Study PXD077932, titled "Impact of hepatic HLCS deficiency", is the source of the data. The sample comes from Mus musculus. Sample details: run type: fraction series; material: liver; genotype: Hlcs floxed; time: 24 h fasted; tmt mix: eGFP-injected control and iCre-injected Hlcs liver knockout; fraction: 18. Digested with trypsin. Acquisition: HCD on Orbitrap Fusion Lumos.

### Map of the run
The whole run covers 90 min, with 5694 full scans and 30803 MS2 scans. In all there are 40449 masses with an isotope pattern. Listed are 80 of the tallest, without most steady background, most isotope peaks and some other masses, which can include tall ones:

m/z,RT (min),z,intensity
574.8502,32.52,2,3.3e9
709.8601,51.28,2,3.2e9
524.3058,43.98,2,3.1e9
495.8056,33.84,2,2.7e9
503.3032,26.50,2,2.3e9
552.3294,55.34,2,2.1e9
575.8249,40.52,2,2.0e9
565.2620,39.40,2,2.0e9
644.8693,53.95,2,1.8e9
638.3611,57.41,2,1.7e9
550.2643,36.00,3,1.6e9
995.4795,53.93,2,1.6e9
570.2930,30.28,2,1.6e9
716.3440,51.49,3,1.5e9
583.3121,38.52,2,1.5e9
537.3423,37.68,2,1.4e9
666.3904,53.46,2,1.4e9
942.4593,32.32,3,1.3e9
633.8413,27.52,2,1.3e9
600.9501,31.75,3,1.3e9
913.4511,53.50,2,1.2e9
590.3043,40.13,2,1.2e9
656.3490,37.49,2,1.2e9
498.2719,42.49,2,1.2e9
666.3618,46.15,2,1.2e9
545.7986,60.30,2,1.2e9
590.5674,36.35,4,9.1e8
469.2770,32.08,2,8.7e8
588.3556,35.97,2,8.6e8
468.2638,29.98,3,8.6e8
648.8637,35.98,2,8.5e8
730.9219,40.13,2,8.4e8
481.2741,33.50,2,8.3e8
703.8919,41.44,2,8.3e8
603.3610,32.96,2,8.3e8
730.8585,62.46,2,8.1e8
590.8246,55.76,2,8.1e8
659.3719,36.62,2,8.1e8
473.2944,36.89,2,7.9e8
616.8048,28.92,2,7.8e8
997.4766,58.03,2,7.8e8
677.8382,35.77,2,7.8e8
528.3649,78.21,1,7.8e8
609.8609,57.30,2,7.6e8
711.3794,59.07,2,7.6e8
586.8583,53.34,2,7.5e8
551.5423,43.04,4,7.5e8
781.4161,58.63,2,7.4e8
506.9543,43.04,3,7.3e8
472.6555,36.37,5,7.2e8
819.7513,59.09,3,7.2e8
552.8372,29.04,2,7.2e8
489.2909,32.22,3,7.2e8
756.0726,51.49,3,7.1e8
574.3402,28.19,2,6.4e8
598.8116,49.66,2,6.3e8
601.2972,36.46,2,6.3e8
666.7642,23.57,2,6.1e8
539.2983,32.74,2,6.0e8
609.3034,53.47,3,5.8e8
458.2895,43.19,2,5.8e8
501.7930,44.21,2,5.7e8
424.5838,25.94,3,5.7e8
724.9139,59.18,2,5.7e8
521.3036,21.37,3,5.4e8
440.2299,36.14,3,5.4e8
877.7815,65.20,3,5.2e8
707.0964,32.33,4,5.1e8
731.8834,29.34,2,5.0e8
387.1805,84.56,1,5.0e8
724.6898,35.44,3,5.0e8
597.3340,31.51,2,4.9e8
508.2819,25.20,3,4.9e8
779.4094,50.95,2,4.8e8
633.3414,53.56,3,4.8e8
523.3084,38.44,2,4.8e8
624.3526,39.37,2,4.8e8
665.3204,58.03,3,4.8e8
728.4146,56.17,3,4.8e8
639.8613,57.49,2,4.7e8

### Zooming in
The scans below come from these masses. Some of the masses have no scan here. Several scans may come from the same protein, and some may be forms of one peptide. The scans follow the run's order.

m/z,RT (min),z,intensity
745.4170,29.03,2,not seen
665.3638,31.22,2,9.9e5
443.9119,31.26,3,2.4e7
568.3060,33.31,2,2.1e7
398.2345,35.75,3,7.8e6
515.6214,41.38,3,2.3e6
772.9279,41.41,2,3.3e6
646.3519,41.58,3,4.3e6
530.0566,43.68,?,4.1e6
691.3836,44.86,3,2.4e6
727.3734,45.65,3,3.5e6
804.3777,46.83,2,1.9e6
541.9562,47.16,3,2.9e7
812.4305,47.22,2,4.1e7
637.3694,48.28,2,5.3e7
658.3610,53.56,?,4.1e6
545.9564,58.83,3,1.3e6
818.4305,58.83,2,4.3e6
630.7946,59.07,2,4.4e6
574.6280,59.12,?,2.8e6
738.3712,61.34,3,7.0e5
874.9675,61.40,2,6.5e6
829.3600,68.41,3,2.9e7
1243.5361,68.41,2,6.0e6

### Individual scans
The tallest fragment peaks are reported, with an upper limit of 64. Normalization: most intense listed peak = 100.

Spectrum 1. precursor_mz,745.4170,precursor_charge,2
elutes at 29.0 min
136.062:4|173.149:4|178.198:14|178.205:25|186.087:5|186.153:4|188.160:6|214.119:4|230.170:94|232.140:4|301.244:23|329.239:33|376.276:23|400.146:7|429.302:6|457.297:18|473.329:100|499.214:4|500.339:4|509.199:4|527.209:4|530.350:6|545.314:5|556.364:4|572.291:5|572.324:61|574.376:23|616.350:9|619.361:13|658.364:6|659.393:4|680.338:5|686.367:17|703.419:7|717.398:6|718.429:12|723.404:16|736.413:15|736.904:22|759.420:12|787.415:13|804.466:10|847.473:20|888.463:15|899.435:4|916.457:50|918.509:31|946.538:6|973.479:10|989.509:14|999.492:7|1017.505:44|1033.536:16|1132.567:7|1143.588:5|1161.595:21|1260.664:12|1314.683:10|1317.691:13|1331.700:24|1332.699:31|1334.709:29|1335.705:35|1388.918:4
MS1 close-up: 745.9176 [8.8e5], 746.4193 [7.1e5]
Best hit: (tmt)-VQDNTETPK(tmt) (99%)
Protein: Rab proteins geranylgeranyltransferase component A 1 (Chm, Q9QXG2)
Matched peaks:
m/z 230.17: cleaved tag
m/z 301.24: a1
m/z 329.24: b1
m/z 376.28: y1
m/z 429.30: a2
m/z 457.30: b2
m/z 473.33: y2
m/z 556.36: y3-H2O
m/z 572.29: y8-H2O^2
m/z 572.32: b3
m/z 574.38: y3
m/z 686.37: b4
m/z 703.42: y4
m/z 736.41: prec-H2O^2
m/z 736.90: prec-NH3^2
m/z 759.42: a5
m/z 787.42: b5
m/z 804.47: y5
m/z 888.46: a6
m/z 899.44: b6-NH3
m/z 916.46: b6
m/z 918.51: y6
m/z 989.51: a7
m/z 999.49: b7-H2O
m/z 1017.51: b7
m/z 1033.54: y7
m/z 1143.59: y8-H2O
m/z 1161.60: y8

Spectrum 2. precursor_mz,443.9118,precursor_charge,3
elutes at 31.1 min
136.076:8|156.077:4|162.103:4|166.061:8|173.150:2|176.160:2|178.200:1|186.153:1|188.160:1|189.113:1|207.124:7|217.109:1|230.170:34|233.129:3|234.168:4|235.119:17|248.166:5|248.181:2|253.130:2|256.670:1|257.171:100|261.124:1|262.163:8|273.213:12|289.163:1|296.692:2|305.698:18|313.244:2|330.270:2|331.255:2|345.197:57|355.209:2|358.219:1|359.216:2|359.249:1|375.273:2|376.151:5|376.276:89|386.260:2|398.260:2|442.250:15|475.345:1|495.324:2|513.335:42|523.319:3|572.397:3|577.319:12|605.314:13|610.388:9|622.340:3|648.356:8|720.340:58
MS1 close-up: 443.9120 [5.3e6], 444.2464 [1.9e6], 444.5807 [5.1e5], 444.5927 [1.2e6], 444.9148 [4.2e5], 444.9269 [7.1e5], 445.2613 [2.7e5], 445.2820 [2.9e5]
Best hit: (tmt)-DPYDPHK(tmt) (99%)
Protein: Interferon regulatory factor 3 (Irf3, P70671)
Matched peaks:
m/z 136.08: immonium Y
m/z 207.12: internal PH-CO
m/z 230.17: cleaved tag
m/z 233.13: internal PY-CO
m/z 235.12: internal PH
m/z 257.17: y2^2
m/z 261.12: internal PY
m/z 305.70: y3^2
m/z 345.20: b1
m/z 359.25: y1-NH3
m/z 376.15: internal PYD
m/z 376.28: y1
m/z 442.25: b2
m/z 495.32: y2-H2O
m/z 513.34: y2
m/z 577.32: a3
m/z 605.31: b3
m/z 610.39: y3
m/z 720.34: b4

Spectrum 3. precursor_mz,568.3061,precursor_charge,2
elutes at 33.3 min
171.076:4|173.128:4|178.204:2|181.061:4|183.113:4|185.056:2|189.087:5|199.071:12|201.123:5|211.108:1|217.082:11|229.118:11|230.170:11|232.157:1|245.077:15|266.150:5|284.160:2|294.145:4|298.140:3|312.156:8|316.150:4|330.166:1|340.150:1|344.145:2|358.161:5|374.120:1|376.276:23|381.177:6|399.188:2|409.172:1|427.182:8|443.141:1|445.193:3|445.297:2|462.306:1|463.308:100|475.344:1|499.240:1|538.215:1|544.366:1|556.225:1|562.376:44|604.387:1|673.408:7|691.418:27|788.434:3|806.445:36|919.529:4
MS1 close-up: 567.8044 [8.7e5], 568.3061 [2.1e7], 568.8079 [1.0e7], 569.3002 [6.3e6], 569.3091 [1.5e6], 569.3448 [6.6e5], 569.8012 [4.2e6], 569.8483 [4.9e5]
Best hit: ESLDEVSK(tmt) (99%)
Protein: Mitochondrial import inner membrane translocase subunit TIM44 (Timm44, O35857)
Matched peaks:
m/z 173.13: internal SL-CO
m/z 183.11: internal SL-H2O
m/z 189.09: a2
m/z 199.07: b2-H2O
m/z 201.12: internal SL
m/z 217.08: b2
m/z 229.12: internal LD
m/z 230.17: cleaved tag
m/z 245.08: internal DE
m/z 298.14: internal SLD-H2O
m/z 312.16: b3-H2O
m/z 316.15: internal SLD
m/z 330.17: b3
m/z 340.15: internal LDE-H2O
m/z 344.15: internal DEV
m/z 358.16: internal LDE
m/z 376.28: y1
m/z 427.18: b4-H2O
m/z 445.19: b4
m/z 445.30: y2-H2O
m/z 463.31: y2
m/z 544.37: y3-H2O
m/z 556.23: b5-H2O
m/z 562.38: y3
m/z 673.41: y4-H2O
m/z 691.42: y4
m/z 788.43: y5-H2O
m/z 806.45: y5
m/z 919.53: y6

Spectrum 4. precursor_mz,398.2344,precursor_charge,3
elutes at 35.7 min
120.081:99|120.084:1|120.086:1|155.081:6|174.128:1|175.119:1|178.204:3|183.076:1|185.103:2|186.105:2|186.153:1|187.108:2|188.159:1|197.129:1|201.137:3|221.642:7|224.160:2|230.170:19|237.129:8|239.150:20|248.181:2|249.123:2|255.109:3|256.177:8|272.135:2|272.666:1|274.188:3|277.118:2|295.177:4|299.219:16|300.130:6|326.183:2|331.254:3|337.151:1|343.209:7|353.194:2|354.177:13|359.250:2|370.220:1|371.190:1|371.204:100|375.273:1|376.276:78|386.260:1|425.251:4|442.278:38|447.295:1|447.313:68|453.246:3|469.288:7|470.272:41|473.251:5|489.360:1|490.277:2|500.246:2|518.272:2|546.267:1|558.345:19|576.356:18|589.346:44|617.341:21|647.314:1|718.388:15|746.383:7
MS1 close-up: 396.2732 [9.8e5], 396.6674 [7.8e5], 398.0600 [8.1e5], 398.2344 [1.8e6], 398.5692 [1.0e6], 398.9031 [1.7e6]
Best hit: VRDVFEAK(tmt) (99%)
Protein: Inosine-5'-monophosphate dehydrogenase 2 (Impdh2, P24547)
Matched peaks:
m/z 120.08: b2-NH3^2
m/z 186.11: b3^2
m/z 224.16: y2^2
m/z 230.17: cleaved tag
m/z 239.15: b2-NH3
m/z 249.12: internal FE-CO
m/z 256.18: b2
m/z 272.14: internal RD
m/z 277.12: internal FE
m/z 343.21: a3
m/z 353.19: b3-H2O
m/z 354.18: b3-NH3
m/z 359.25: y1-NH3
m/z 371.20: b3
m/z 376.28: y1
m/z 442.28: a4
m/z 447.31: y2
m/z 453.25: b4-NH3
m/z 470.27: b4
m/z 518.27: internal RDVF
m/z 558.35: y3-H2O
m/z 576.36: y3
m/z 589.35: a5
m/z 617.34: b5
m/z 718.39: a6
m/z 746.38: b6

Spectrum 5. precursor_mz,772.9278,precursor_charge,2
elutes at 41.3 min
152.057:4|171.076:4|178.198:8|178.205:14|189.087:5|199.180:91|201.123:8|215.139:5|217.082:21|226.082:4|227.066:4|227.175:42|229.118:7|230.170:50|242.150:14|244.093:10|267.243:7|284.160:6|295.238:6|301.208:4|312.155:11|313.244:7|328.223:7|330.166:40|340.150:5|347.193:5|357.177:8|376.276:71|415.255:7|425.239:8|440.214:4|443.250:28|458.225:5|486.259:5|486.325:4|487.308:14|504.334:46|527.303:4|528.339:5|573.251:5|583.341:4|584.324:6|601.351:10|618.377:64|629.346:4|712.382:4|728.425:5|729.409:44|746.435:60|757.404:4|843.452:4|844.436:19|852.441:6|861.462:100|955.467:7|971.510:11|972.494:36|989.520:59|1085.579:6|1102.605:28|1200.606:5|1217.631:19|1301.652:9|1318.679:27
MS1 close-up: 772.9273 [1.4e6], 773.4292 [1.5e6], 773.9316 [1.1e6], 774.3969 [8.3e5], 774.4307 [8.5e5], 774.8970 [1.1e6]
Best hit: LITDLQDQNQK(tmt) (99%)
Protein: Kinesin-1 heavy chain (Kif5b, Q61768)
Matched peaks:
m/z 189.09: internal TD-CO
m/z 199.18: a2
m/z 201.12: internal DL-CO
m/z 215.14: internal IT
m/z 217.08: internal TD
m/z 227.18: b2
m/z 229.12: internal DL
m/z 230.17: cleaved tag
m/z 242.15: internal LQ
m/z 244.09: internal QD
m/z 312.16: internal ITD-H2O
m/z 328.22: b3
m/z 330.17: internal ITD
m/z 357.18: internal DLQ
m/z 376.28: y1
m/z 415.26: a4
m/z 425.24: b4-H2O
m/z 443.25: b4
m/z 458.23: internal TDLQ
m/z 486.26: y6-H2O^2
m/z 486.33: y2-H2O
m/z 487.31: y2-NH3
m/z 504.33: y2
m/z 601.35: y3-NH3
m/z 618.38: y3
m/z 728.43: y4-H2O
m/z 729.41: y4-NH3
m/z 746.44: y4
m/z 843.45: y5-H2O
m/z 844.44: y5-NH3
m/z 861.46: y5
m/z 971.51: y6-H2O
m/z 972.49: y6-NH3
m/z 989.52: y6
m/z 1085.58: y7-NH3
m/z 1102.61: y7
m/z 1200.61: y8-NH3
m/z 1217.63: y8
m/z 1301.65: y9-NH3
m/z 1318.68: y9

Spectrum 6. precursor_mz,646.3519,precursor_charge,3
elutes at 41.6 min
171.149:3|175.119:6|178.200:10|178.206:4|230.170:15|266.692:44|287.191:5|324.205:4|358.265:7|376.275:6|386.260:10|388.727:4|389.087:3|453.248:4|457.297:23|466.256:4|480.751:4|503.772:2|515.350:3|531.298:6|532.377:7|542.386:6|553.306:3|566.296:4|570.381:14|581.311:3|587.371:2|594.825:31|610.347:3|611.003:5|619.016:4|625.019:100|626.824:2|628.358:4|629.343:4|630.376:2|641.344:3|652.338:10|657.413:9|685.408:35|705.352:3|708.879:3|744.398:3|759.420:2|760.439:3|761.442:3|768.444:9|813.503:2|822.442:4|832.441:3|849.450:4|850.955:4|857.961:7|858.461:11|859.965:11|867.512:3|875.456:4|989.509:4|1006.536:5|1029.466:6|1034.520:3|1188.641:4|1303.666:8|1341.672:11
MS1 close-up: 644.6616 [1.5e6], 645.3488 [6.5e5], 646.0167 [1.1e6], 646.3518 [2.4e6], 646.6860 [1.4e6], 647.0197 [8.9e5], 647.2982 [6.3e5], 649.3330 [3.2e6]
Best hit: (tmt)-GVAIN(deam)M(ox)VTEEDK(tmt)R (99%)
Protein: Eukaryotic initiation factor 4A-I (Eif4a1, P60843)
Matched peaks:
m/z 175.12: y1
m/z 230.17: cleaved tag
m/z 266.69: y2^2
m/z 287.19: b1
m/z 324.21: y3^2
m/z 358.27: a2
m/z 386.26: b2
m/z 388.73: y4^2
m/z 453.25: y5^2
m/z 457.30: b3
m/z 503.77: y6^2
m/z 515.35: y2-NH3
m/z 532.38: y2
m/z 542.39: a4
m/z 553.31: y7^2
m/z 570.38: b4
m/z 594.83: y8-CH4SO^2
m/z 625.02: prec-CH4SO^3
m/z 626.82: y8^2
m/z 630.38: y3-NH3
m/z 657.41: a5
m/z 685.41: b5
m/z 759.42: y4-NH3
m/z 768.44: b6-CH4SO
m/z 832.44: b6
m/z 867.51: b7-CH4SO
m/z 989.51: y6-NH3
m/z 1006.54: y6
m/z 1188.64: y8-CH4SO
m/z 1303.67: y9-CH4SO
m/z 1341.67: b11-CH4SO

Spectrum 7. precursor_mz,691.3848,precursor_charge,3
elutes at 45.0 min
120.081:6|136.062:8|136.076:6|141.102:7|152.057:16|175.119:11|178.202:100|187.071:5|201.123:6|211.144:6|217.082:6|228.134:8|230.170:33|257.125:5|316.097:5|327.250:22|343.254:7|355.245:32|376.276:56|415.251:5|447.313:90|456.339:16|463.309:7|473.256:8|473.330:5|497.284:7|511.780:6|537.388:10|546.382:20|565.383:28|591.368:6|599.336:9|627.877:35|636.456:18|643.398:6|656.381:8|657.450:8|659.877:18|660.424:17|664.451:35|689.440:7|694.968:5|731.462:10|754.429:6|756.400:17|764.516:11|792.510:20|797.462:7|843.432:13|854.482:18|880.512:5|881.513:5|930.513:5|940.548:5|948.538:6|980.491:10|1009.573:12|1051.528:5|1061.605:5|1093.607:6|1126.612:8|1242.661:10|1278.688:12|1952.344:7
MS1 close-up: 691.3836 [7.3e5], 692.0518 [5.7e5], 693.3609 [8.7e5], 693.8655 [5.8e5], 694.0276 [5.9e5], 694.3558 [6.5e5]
Best hit: RVVPLVQM(ox)GETDANVAK(tmt) (99%)
Protein: Corrinoid adenosyltransferase MMAB (Mmab, Q9D273)
Matched peaks:
m/z 120.08: b2-NH3^2
m/z 230.17: cleaved tag
m/z 327.25: a3
m/z 355.25: b3
m/z 376.28: y1
m/z 447.31: y2
m/z 537.39: a5
m/z 546.38: y3
m/z 565.38: b5
m/z 636.46: a6
m/z 643.40: y4-NH3
m/z 660.42: y4
m/z 664.45: b6
m/z 731.46: y5
m/z 764.52: a7
m/z 792.51: b7
m/z 930.51: y7-NH3
m/z 1061.61: b10-CH4SO

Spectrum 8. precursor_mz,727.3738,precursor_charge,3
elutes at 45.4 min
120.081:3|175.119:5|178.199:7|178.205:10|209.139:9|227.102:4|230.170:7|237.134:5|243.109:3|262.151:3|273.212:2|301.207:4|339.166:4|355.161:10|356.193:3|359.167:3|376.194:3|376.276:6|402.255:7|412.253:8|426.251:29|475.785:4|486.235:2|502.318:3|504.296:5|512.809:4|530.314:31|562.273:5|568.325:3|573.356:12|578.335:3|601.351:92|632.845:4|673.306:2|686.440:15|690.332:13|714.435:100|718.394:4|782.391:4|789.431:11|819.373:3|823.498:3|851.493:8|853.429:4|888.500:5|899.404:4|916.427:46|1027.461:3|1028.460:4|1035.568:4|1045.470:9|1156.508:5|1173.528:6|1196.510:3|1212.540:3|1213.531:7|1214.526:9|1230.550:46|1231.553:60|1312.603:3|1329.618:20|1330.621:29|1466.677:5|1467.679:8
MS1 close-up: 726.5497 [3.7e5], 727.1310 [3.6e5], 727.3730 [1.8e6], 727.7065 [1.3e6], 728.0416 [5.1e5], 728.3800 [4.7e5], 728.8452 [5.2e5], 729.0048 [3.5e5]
Best hit: (tmt)-NVASLHFM(ox)LHEAHC(cam)LR (70%); or (tmt)-NVSALHFM(ox)LHEAHC(cam)LR (10%)
These differ by one swap of neighbours.
Protein: XIAP-associated factor 1 (Xaf1, Q5NBU8), if the peptide is right
Matched peaks for the leading candidate:
m/z 120.08: immonium F
m/z 175.12: y1
m/z 230.17: cleaved tag
m/z 426.25: b6^2
m/z 573.36: a4
m/z 601.35: b4
m/z 686.44: a5
m/z 714.44: b5
m/z 823.50: a6
m/z 851.49: b6
m/z 1312.60: y10-NH3
m/z 1329.62: y10
m/z 1330.62: y10 13C
m/z 1466.68: y11

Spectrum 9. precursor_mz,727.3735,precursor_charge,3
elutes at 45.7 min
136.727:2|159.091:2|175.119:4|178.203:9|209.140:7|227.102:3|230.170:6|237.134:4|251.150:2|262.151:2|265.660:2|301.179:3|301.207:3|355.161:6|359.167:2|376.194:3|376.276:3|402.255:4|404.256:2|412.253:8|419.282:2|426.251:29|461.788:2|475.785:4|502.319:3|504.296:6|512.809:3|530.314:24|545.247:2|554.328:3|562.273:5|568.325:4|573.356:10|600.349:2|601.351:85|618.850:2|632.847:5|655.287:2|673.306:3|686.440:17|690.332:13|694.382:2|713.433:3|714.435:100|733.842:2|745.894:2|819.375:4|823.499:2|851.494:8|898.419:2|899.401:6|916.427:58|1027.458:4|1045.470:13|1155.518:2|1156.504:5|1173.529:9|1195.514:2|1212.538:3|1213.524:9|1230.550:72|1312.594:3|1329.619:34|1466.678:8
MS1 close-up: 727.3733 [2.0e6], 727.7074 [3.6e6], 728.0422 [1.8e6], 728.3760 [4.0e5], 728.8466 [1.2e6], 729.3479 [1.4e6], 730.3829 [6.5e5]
Best hit: (tmt)-NVASLHFM(ox)LHEAHC(cam)LR (60%); or (tmt)-NVSALHFM(ox)LHEAHC(cam)LR (30%)
These differ by one swap of neighbours.
Protein: XIAP-associated factor 1 (Xaf1, Q5NBU8), if the peptide is right
Matched peaks for the leading candidate:
m/z 175.12: y1
m/z 230.17: cleaved tag
m/z 251.15: internal LH
m/z 426.25: b6^2
m/z 573.36: a4
m/z 601.35: b4
m/z 686.44: a5
m/z 714.44: b5
m/z 733.84: y11^2
m/z 823.50: a6
m/z 851.49: b6
m/z 1312.59: y10-NH3
m/z 1329.62: y10
m/z 1466.68: y11

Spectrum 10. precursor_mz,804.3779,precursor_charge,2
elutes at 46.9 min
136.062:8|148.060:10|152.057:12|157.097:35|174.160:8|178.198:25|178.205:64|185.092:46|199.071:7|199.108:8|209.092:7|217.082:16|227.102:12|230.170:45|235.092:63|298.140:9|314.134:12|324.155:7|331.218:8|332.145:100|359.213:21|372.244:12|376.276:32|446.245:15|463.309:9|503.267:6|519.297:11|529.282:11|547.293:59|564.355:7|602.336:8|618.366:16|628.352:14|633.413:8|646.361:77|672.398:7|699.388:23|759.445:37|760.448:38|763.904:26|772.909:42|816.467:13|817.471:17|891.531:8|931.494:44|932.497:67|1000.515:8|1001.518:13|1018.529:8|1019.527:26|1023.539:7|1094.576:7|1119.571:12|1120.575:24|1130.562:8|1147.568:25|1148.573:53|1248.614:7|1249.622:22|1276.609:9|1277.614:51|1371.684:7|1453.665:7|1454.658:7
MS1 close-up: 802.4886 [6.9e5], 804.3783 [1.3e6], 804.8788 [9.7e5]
Best hit: (tmt)-ESTVLGDSEEPSE (99%)
Protein: Rab proteins geranylgeranyltransferase component A 1 (Chm, Q9QXG2)
Matched peaks:
m/z 148.06: y1
m/z 217.08: y2-H2O
m/z 230.17: cleaved tag
m/z 235.09: y2
m/z 314.13: y3-H2O
m/z 331.22: a1
m/z 332.15: y3
m/z 359.21: b1
m/z 446.25: b2
m/z 519.30: a3
m/z 529.28: b3-H2O
m/z 547.29: b3
m/z 618.37: a4
m/z 628.35: b4-H2O
m/z 646.36: b4
m/z 759.45: b5
m/z 816.47: b6
m/z 931.49: b7
m/z 1000.52: b8-H2O
m/z 1018.53: b8
m/z 1119.57: a9
m/z 1147.57: b9
m/z 1248.61: a10
m/z 1276.61: b10

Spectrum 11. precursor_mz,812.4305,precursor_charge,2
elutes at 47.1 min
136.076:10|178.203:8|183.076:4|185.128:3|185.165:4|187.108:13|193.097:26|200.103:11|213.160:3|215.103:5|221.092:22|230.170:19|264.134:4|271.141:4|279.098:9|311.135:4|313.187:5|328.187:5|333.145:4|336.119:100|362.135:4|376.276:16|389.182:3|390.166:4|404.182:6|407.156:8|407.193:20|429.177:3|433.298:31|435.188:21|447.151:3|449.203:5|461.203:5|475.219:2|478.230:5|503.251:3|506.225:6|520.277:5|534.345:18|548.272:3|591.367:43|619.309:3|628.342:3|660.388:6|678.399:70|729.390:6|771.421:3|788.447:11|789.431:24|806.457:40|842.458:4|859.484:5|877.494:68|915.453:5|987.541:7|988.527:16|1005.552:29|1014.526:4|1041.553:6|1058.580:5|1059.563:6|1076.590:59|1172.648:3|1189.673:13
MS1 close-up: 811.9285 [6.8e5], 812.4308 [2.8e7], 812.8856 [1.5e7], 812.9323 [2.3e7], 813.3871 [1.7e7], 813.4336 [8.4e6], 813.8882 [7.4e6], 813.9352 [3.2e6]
Best hit: GYDVIAQAQSGTGK(tmt) (99%)
Protein: Eukaryotic initiation factor 4A-I (Eif4a1, P60843) (or a close relative)
Matched peaks:
m/z 136.08: immonium Y
m/z 185.13: internal IA
m/z 185.17: internal VI-CO
m/z 187.11: internal DV-CO
m/z 193.10: a2
m/z 200.10: internal AQ
m/z 213.16: internal VI
m/z 215.10: internal DV
m/z 221.09: b2
m/z 230.17: cleaved tag
m/z 271.14: internal AQA
m/z 279.10: internal YD
m/z 313.19: internal IAQ
m/z 328.19: internal DVI
m/z 336.12: b3
m/z 376.28: y1
m/z 407.19: a4
m/z 433.30: y2
m/z 435.19: b4
m/z 520.28: a5
m/z 534.35: y3
m/z 548.27: b5
m/z 591.37: y4
m/z 619.31: b6
m/z 660.39: y5-H2O
m/z 678.40: y5
m/z 788.45: y6-H2O
m/z 789.43: y6-NH3
m/z 806.46: y6
m/z 859.48: y7-H2O
m/z 877.49: y7
m/z 987.54: y8-H2O
m/z 988.53: y8-NH3
m/z 1005.55: y8
m/z 1058.58: y9-H2O
m/z 1059.56: y9-NH3
m/z 1076.59: y9
m/z 1172.65: y10-NH3
m/z 1189.67: y10

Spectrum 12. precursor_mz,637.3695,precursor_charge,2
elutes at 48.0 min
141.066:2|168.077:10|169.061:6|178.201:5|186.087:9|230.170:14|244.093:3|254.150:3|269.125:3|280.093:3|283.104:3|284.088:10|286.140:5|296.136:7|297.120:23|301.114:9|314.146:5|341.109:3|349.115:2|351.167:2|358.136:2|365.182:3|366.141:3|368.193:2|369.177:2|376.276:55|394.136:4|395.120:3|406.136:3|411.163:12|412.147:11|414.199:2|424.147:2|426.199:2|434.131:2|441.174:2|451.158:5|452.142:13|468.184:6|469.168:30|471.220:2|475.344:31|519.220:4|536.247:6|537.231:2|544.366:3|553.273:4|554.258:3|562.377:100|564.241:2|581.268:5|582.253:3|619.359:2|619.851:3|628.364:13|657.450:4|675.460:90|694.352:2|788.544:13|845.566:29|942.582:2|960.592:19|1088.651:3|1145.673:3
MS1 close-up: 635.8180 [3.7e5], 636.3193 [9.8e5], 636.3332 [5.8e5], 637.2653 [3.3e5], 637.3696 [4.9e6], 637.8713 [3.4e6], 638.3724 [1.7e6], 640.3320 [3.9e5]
Best hit: QGQDGLLSVK(tmt) (99%)
Protein: Endoplasmic reticulum resident protein 29 (Erp29, P57759)
Matched peaks:
m/z 168.08: b2-H2O
m/z 169.06: b2-NH3
m/z 186.09: b2
m/z 230.17: cleaved tag
m/z 244.09: internal QD
m/z 286.14: internal DGL
m/z 296.14: b3-H2O
m/z 297.12: b3-NH3
m/z 301.11: internal GQD
m/z 314.15: b3
m/z 358.14: internal GQDG
m/z 376.28: y1
m/z 411.16: b4-H2O
m/z 412.15: b4-NH3
m/z 414.20: internal QDGL
m/z 468.18: b5-H2O
m/z 469.17: b5-NH3
m/z 475.34: y2
m/z 544.37: y3-H2O
m/z 562.38: y3
m/z 581.27: b6-H2O
m/z 582.25: b6-NH3
m/z 628.36: prec-H2O^2
m/z 657.45: y4-H2O
m/z 675.46: y4
m/z 694.35: b7-H2O
m/z 788.54: y5
m/z 845.57: y6
m/z 942.58: y7-H2O
m/z 960.59: y7
m/z 1088.65: y8
m/z 1145.67: y9

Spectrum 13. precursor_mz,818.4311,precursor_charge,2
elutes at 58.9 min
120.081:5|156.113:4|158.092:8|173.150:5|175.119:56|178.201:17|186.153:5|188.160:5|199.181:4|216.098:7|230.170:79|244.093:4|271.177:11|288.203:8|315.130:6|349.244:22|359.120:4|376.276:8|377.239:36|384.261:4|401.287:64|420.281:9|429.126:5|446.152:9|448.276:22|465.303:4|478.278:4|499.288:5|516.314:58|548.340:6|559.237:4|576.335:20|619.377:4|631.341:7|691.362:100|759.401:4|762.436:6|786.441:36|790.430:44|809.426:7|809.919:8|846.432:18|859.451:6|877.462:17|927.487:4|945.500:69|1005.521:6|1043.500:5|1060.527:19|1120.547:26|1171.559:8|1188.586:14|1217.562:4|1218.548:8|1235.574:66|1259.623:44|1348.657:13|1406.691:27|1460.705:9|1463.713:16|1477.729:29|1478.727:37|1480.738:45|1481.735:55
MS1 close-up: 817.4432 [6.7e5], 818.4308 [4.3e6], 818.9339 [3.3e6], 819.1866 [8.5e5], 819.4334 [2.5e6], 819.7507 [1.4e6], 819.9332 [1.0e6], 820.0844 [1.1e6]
Best hit: (tmt)-FAQDVSQDDLIR (99%)
Protein: Vacuolar-sorting protein SNF8 (Snf8, Q9CZ28)
Matched peaks:
m/z 120.08: immonium F
m/z 158.09: y1-NH3
m/z 175.12: y1
m/z 216.10: internal SQ
m/z 230.17: cleaved tag
m/z 244.09: internal QD
m/z 271.18: y2-NH3
m/z 288.20: y2
m/z 315.13: internal AQD
m/z 349.24: a1
m/z 359.12: internal QDD
m/z 377.24: b1
m/z 384.26: y3-NH3
m/z 401.29: y3
m/z 420.28: a2
m/z 446.15: internal SQDD
m/z 448.28: b2
m/z 499.29: y4-NH3
m/z 516.31: y4
m/z 548.34: a3
m/z 576.34: b3
m/z 631.34: y5
m/z 691.36: b4
m/z 759.40: y6
m/z 762.44: a5
m/z 790.43: b5
m/z 809.43: prec-H2O^2
m/z 809.92: prec-NH3^2
m/z 846.43: y7
m/z 859.45: b6-H2O
m/z 877.46: b6
m/z 927.49: y8-H2O
m/z 945.50: y8
m/z 1005.52: b7
m/z 1043.50: y9-NH3
m/z 1060.53: y9
m/z 1120.55: b8
m/z 1171.56: y10-NH3
m/z 1188.59: y10
m/z 1217.56: b9-H2O
m/z 1218.55: b9-NH3
m/z 1235.57: b9
m/z 1259.62: y11
m/z 1348.66: b10

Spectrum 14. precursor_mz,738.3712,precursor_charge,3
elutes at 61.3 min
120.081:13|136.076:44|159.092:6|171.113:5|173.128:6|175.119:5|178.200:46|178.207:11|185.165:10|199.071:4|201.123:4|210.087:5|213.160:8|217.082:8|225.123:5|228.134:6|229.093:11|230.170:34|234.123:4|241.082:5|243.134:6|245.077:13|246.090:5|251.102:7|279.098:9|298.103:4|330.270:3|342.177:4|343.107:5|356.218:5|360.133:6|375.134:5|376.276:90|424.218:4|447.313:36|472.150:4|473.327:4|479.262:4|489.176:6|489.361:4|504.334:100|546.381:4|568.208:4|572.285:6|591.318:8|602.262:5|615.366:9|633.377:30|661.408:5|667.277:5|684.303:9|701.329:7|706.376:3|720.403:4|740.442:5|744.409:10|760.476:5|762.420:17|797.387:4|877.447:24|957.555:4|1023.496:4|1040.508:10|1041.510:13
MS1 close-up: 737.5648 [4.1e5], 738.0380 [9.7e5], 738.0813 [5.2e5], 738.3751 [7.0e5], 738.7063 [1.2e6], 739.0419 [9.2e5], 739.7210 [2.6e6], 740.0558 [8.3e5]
Best hit: unidentified

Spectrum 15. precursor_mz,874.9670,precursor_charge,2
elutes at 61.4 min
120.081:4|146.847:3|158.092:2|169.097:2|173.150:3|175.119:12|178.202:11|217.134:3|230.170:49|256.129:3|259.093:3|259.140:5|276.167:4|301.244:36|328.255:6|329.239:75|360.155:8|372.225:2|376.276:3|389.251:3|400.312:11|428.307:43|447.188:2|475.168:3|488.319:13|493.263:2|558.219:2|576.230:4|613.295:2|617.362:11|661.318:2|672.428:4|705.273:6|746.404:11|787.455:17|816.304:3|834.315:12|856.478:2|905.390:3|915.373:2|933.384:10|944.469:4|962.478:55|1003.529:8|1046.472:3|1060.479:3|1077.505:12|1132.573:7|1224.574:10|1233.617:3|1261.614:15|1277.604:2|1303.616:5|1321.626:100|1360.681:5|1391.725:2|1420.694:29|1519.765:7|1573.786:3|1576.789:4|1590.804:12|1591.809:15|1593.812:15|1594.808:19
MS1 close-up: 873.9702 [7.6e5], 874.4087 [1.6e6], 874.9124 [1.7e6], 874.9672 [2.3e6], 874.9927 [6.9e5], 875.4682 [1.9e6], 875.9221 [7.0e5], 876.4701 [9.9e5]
Best hit: (tmt)-VVPFDSEEEVITR (99%)
Protein: 2-aminomuconic semialdehyde dehydrogenase (Aldh8a1, Q8BH00)
Matched peaks:
m/z 120.08: immonium F
m/z 158.09: y1-NH3
m/z 175.12: y1
m/z 230.17: cleaved tag
m/z 259.09: internal EE
m/z 259.14: y2-NH3
m/z 276.17: y2
m/z 301.24: a1
m/z 329.24: b1
m/z 360.16: internal PFD
m/z 372.23: y3-NH3
m/z 389.25: y3
m/z 400.31: a2
m/z 428.31: b2
m/z 447.19: internal PFDS
m/z 475.17: internal SEEE
m/z 488.32: y4
m/z 576.23: internal PFDSE
m/z 617.36: y5
m/z 661.32: y11^2
m/z 672.43: b4
m/z 705.27: internal PFDSEE
m/z 746.40: y6
m/z 787.46: b5
m/z 856.48: b6-H2O
m/z 944.47: y8-H2O
m/z 962.48: y8
m/z 1003.53: b7
m/z 1060.48: y9-NH3
m/z 1077.51: y9
m/z 1132.57: b8
m/z 1224.57: y10
m/z 1233.62: a9
m/z 1261.61: b9
m/z 1303.62: y11-H2O
m/z 1321.63: y11
m/z 1360.68: b10
m/z 1420.69: y12

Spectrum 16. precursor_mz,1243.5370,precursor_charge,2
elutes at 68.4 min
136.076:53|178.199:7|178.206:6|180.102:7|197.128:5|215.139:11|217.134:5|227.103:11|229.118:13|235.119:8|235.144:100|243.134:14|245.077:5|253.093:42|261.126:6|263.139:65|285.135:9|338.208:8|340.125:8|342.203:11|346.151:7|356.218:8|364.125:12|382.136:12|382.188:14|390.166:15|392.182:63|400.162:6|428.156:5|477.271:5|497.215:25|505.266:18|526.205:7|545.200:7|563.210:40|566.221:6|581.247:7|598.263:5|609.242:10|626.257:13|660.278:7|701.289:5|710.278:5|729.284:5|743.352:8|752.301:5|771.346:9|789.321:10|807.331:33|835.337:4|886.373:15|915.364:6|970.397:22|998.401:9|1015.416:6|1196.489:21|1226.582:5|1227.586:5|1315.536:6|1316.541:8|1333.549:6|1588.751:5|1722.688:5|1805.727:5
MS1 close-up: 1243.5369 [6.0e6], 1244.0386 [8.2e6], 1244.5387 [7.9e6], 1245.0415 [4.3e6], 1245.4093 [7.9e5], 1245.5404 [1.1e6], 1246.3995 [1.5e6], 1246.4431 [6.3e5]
Best hit: YVELLM(ox)WSDHPEYPFHDEY (98%)
Protein: Aldo-keto reductase family 1 member D1 (Akr1d1, Q8VCX1)
Matched peaks:
m/z 136.08: immonium Y
m/z 215.14: internal EL-CO
m/z 227.10: internal PE
m/z 229.12: internal VE
m/z 235.12: internal HP
m/z 235.14: a2
m/z 243.13: internal EL
m/z 245.08: internal DE
m/z 253.09: internal DH
m/z 261.13: internal LM(ox)
m/z 263.14: b2
m/z 285.14: internal FH
m/z 338.21: internal ELL-H2O
m/z 340.13: internal SDH
m/z 342.20: internal VEL
m/z 356.22: internal ELL
m/z 364.13: internal HDE-H2O
m/z 382.14: internal HDE
m/z 382.19: internal PFH
m/z 390.17: internal PEY
m/z 392.18: b3
m/z 400.16: internal FHD
m/z 477.27: a4
m/z 497.22: internal PFHD
m/z 505.27: b4
m/z 526.21: internal WSDH
m/z 545.20: y4-H2O
m/z 563.21: y4
m/z 626.26: internal PFHDE
m/z 710.28: y5
m/z 771.35: internal PEYPFH
m/z 789.32: y6-H2O
m/z 807.33: y6
m/z 970.40: y7
m/z 1196.49: y9
m/z 1226.58: b10-CH4SO
m/z 1227.59: b10-CH4SO 13C
m/z 1315.54: y10-H2O
m/z 1316.54: y10-H2O 13C
m/z 1333.55: y10

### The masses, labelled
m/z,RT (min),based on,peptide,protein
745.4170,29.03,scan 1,(tmt)-VQDNTETPK(tmt),Chm
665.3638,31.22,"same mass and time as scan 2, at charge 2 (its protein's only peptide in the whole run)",(tmt)-DPYDPHK(tmt),Irf3 (rests on one peptide)
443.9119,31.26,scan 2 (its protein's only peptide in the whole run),(tmt)-DPYDPHK(tmt),Irf3 (rests on one peptide)
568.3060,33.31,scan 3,ESLDEVSK(tmt),Timm44
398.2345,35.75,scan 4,VRDVFEAK(tmt),Impdh2
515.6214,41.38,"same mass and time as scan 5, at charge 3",LITDLQDQNQK(tmt),Kif5b
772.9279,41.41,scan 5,LITDLQDQNQK(tmt),Kif5b
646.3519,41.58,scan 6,(tmt)-GVAIN(deam)M(ox)VTEEDK(tmt)R,Eif4a1
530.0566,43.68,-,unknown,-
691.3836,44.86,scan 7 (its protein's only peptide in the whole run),RVVPLVQM(ox)GETDANVAK(tmt),Mmab (rests on one peptide)
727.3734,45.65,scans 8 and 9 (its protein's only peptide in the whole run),(tmt)-NVASLHFM(ox)LHEAHC(cam)LR (uncertain),"Xaf1, if the peptide is right (rests on one peptide)"
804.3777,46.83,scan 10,(tmt)-ESTVLGDSEEPSE,Chm
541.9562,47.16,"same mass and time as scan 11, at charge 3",GYDVIAQAQSGTGK(tmt),Eif4a1 (or a close relative)
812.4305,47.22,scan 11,GYDVIAQAQSGTGK(tmt),Eif4a1 (or a close relative)
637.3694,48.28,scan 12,QGQDGLLSVK(tmt),Erp29
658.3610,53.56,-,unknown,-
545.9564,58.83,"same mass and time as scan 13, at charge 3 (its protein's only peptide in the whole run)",(tmt)-FAQDVSQDDLIR,Snf8 (rests on one peptide)
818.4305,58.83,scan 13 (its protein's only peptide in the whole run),(tmt)-FAQDVSQDDLIR,Snf8 (rests on one peptide)
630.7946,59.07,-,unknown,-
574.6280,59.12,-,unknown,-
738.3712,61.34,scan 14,unknown,-
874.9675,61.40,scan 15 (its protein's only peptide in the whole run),(tmt)-VVPFDSEEEVITR,Aldh8a1 (rests on one peptide)
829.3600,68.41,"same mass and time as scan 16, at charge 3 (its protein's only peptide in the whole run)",YVELLM(ox)WSDHPEYPFHDEY,Akr1d1 (rests on one peptide)
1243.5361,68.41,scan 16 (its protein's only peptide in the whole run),YVELLM(ox)WSDHPEYPFHDEY,Akr1d1 (rests on one peptide)

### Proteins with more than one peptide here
- Scans 1 and 10: 2 peptides of Rab proteins geranylgeranyltransferase component A 1 (Chm, Q9QXG2). These scans cover residues 215-223 and 653-665 of its 665 residues.
- Scans 6 and 11: 2 peptides of Eukaryotic initiation factor 4A-I (Eif4a1, P60843). These scans cover residues 69-82 and 370-382 of its 406 residues. 1 of the peptides could also come from a close relative.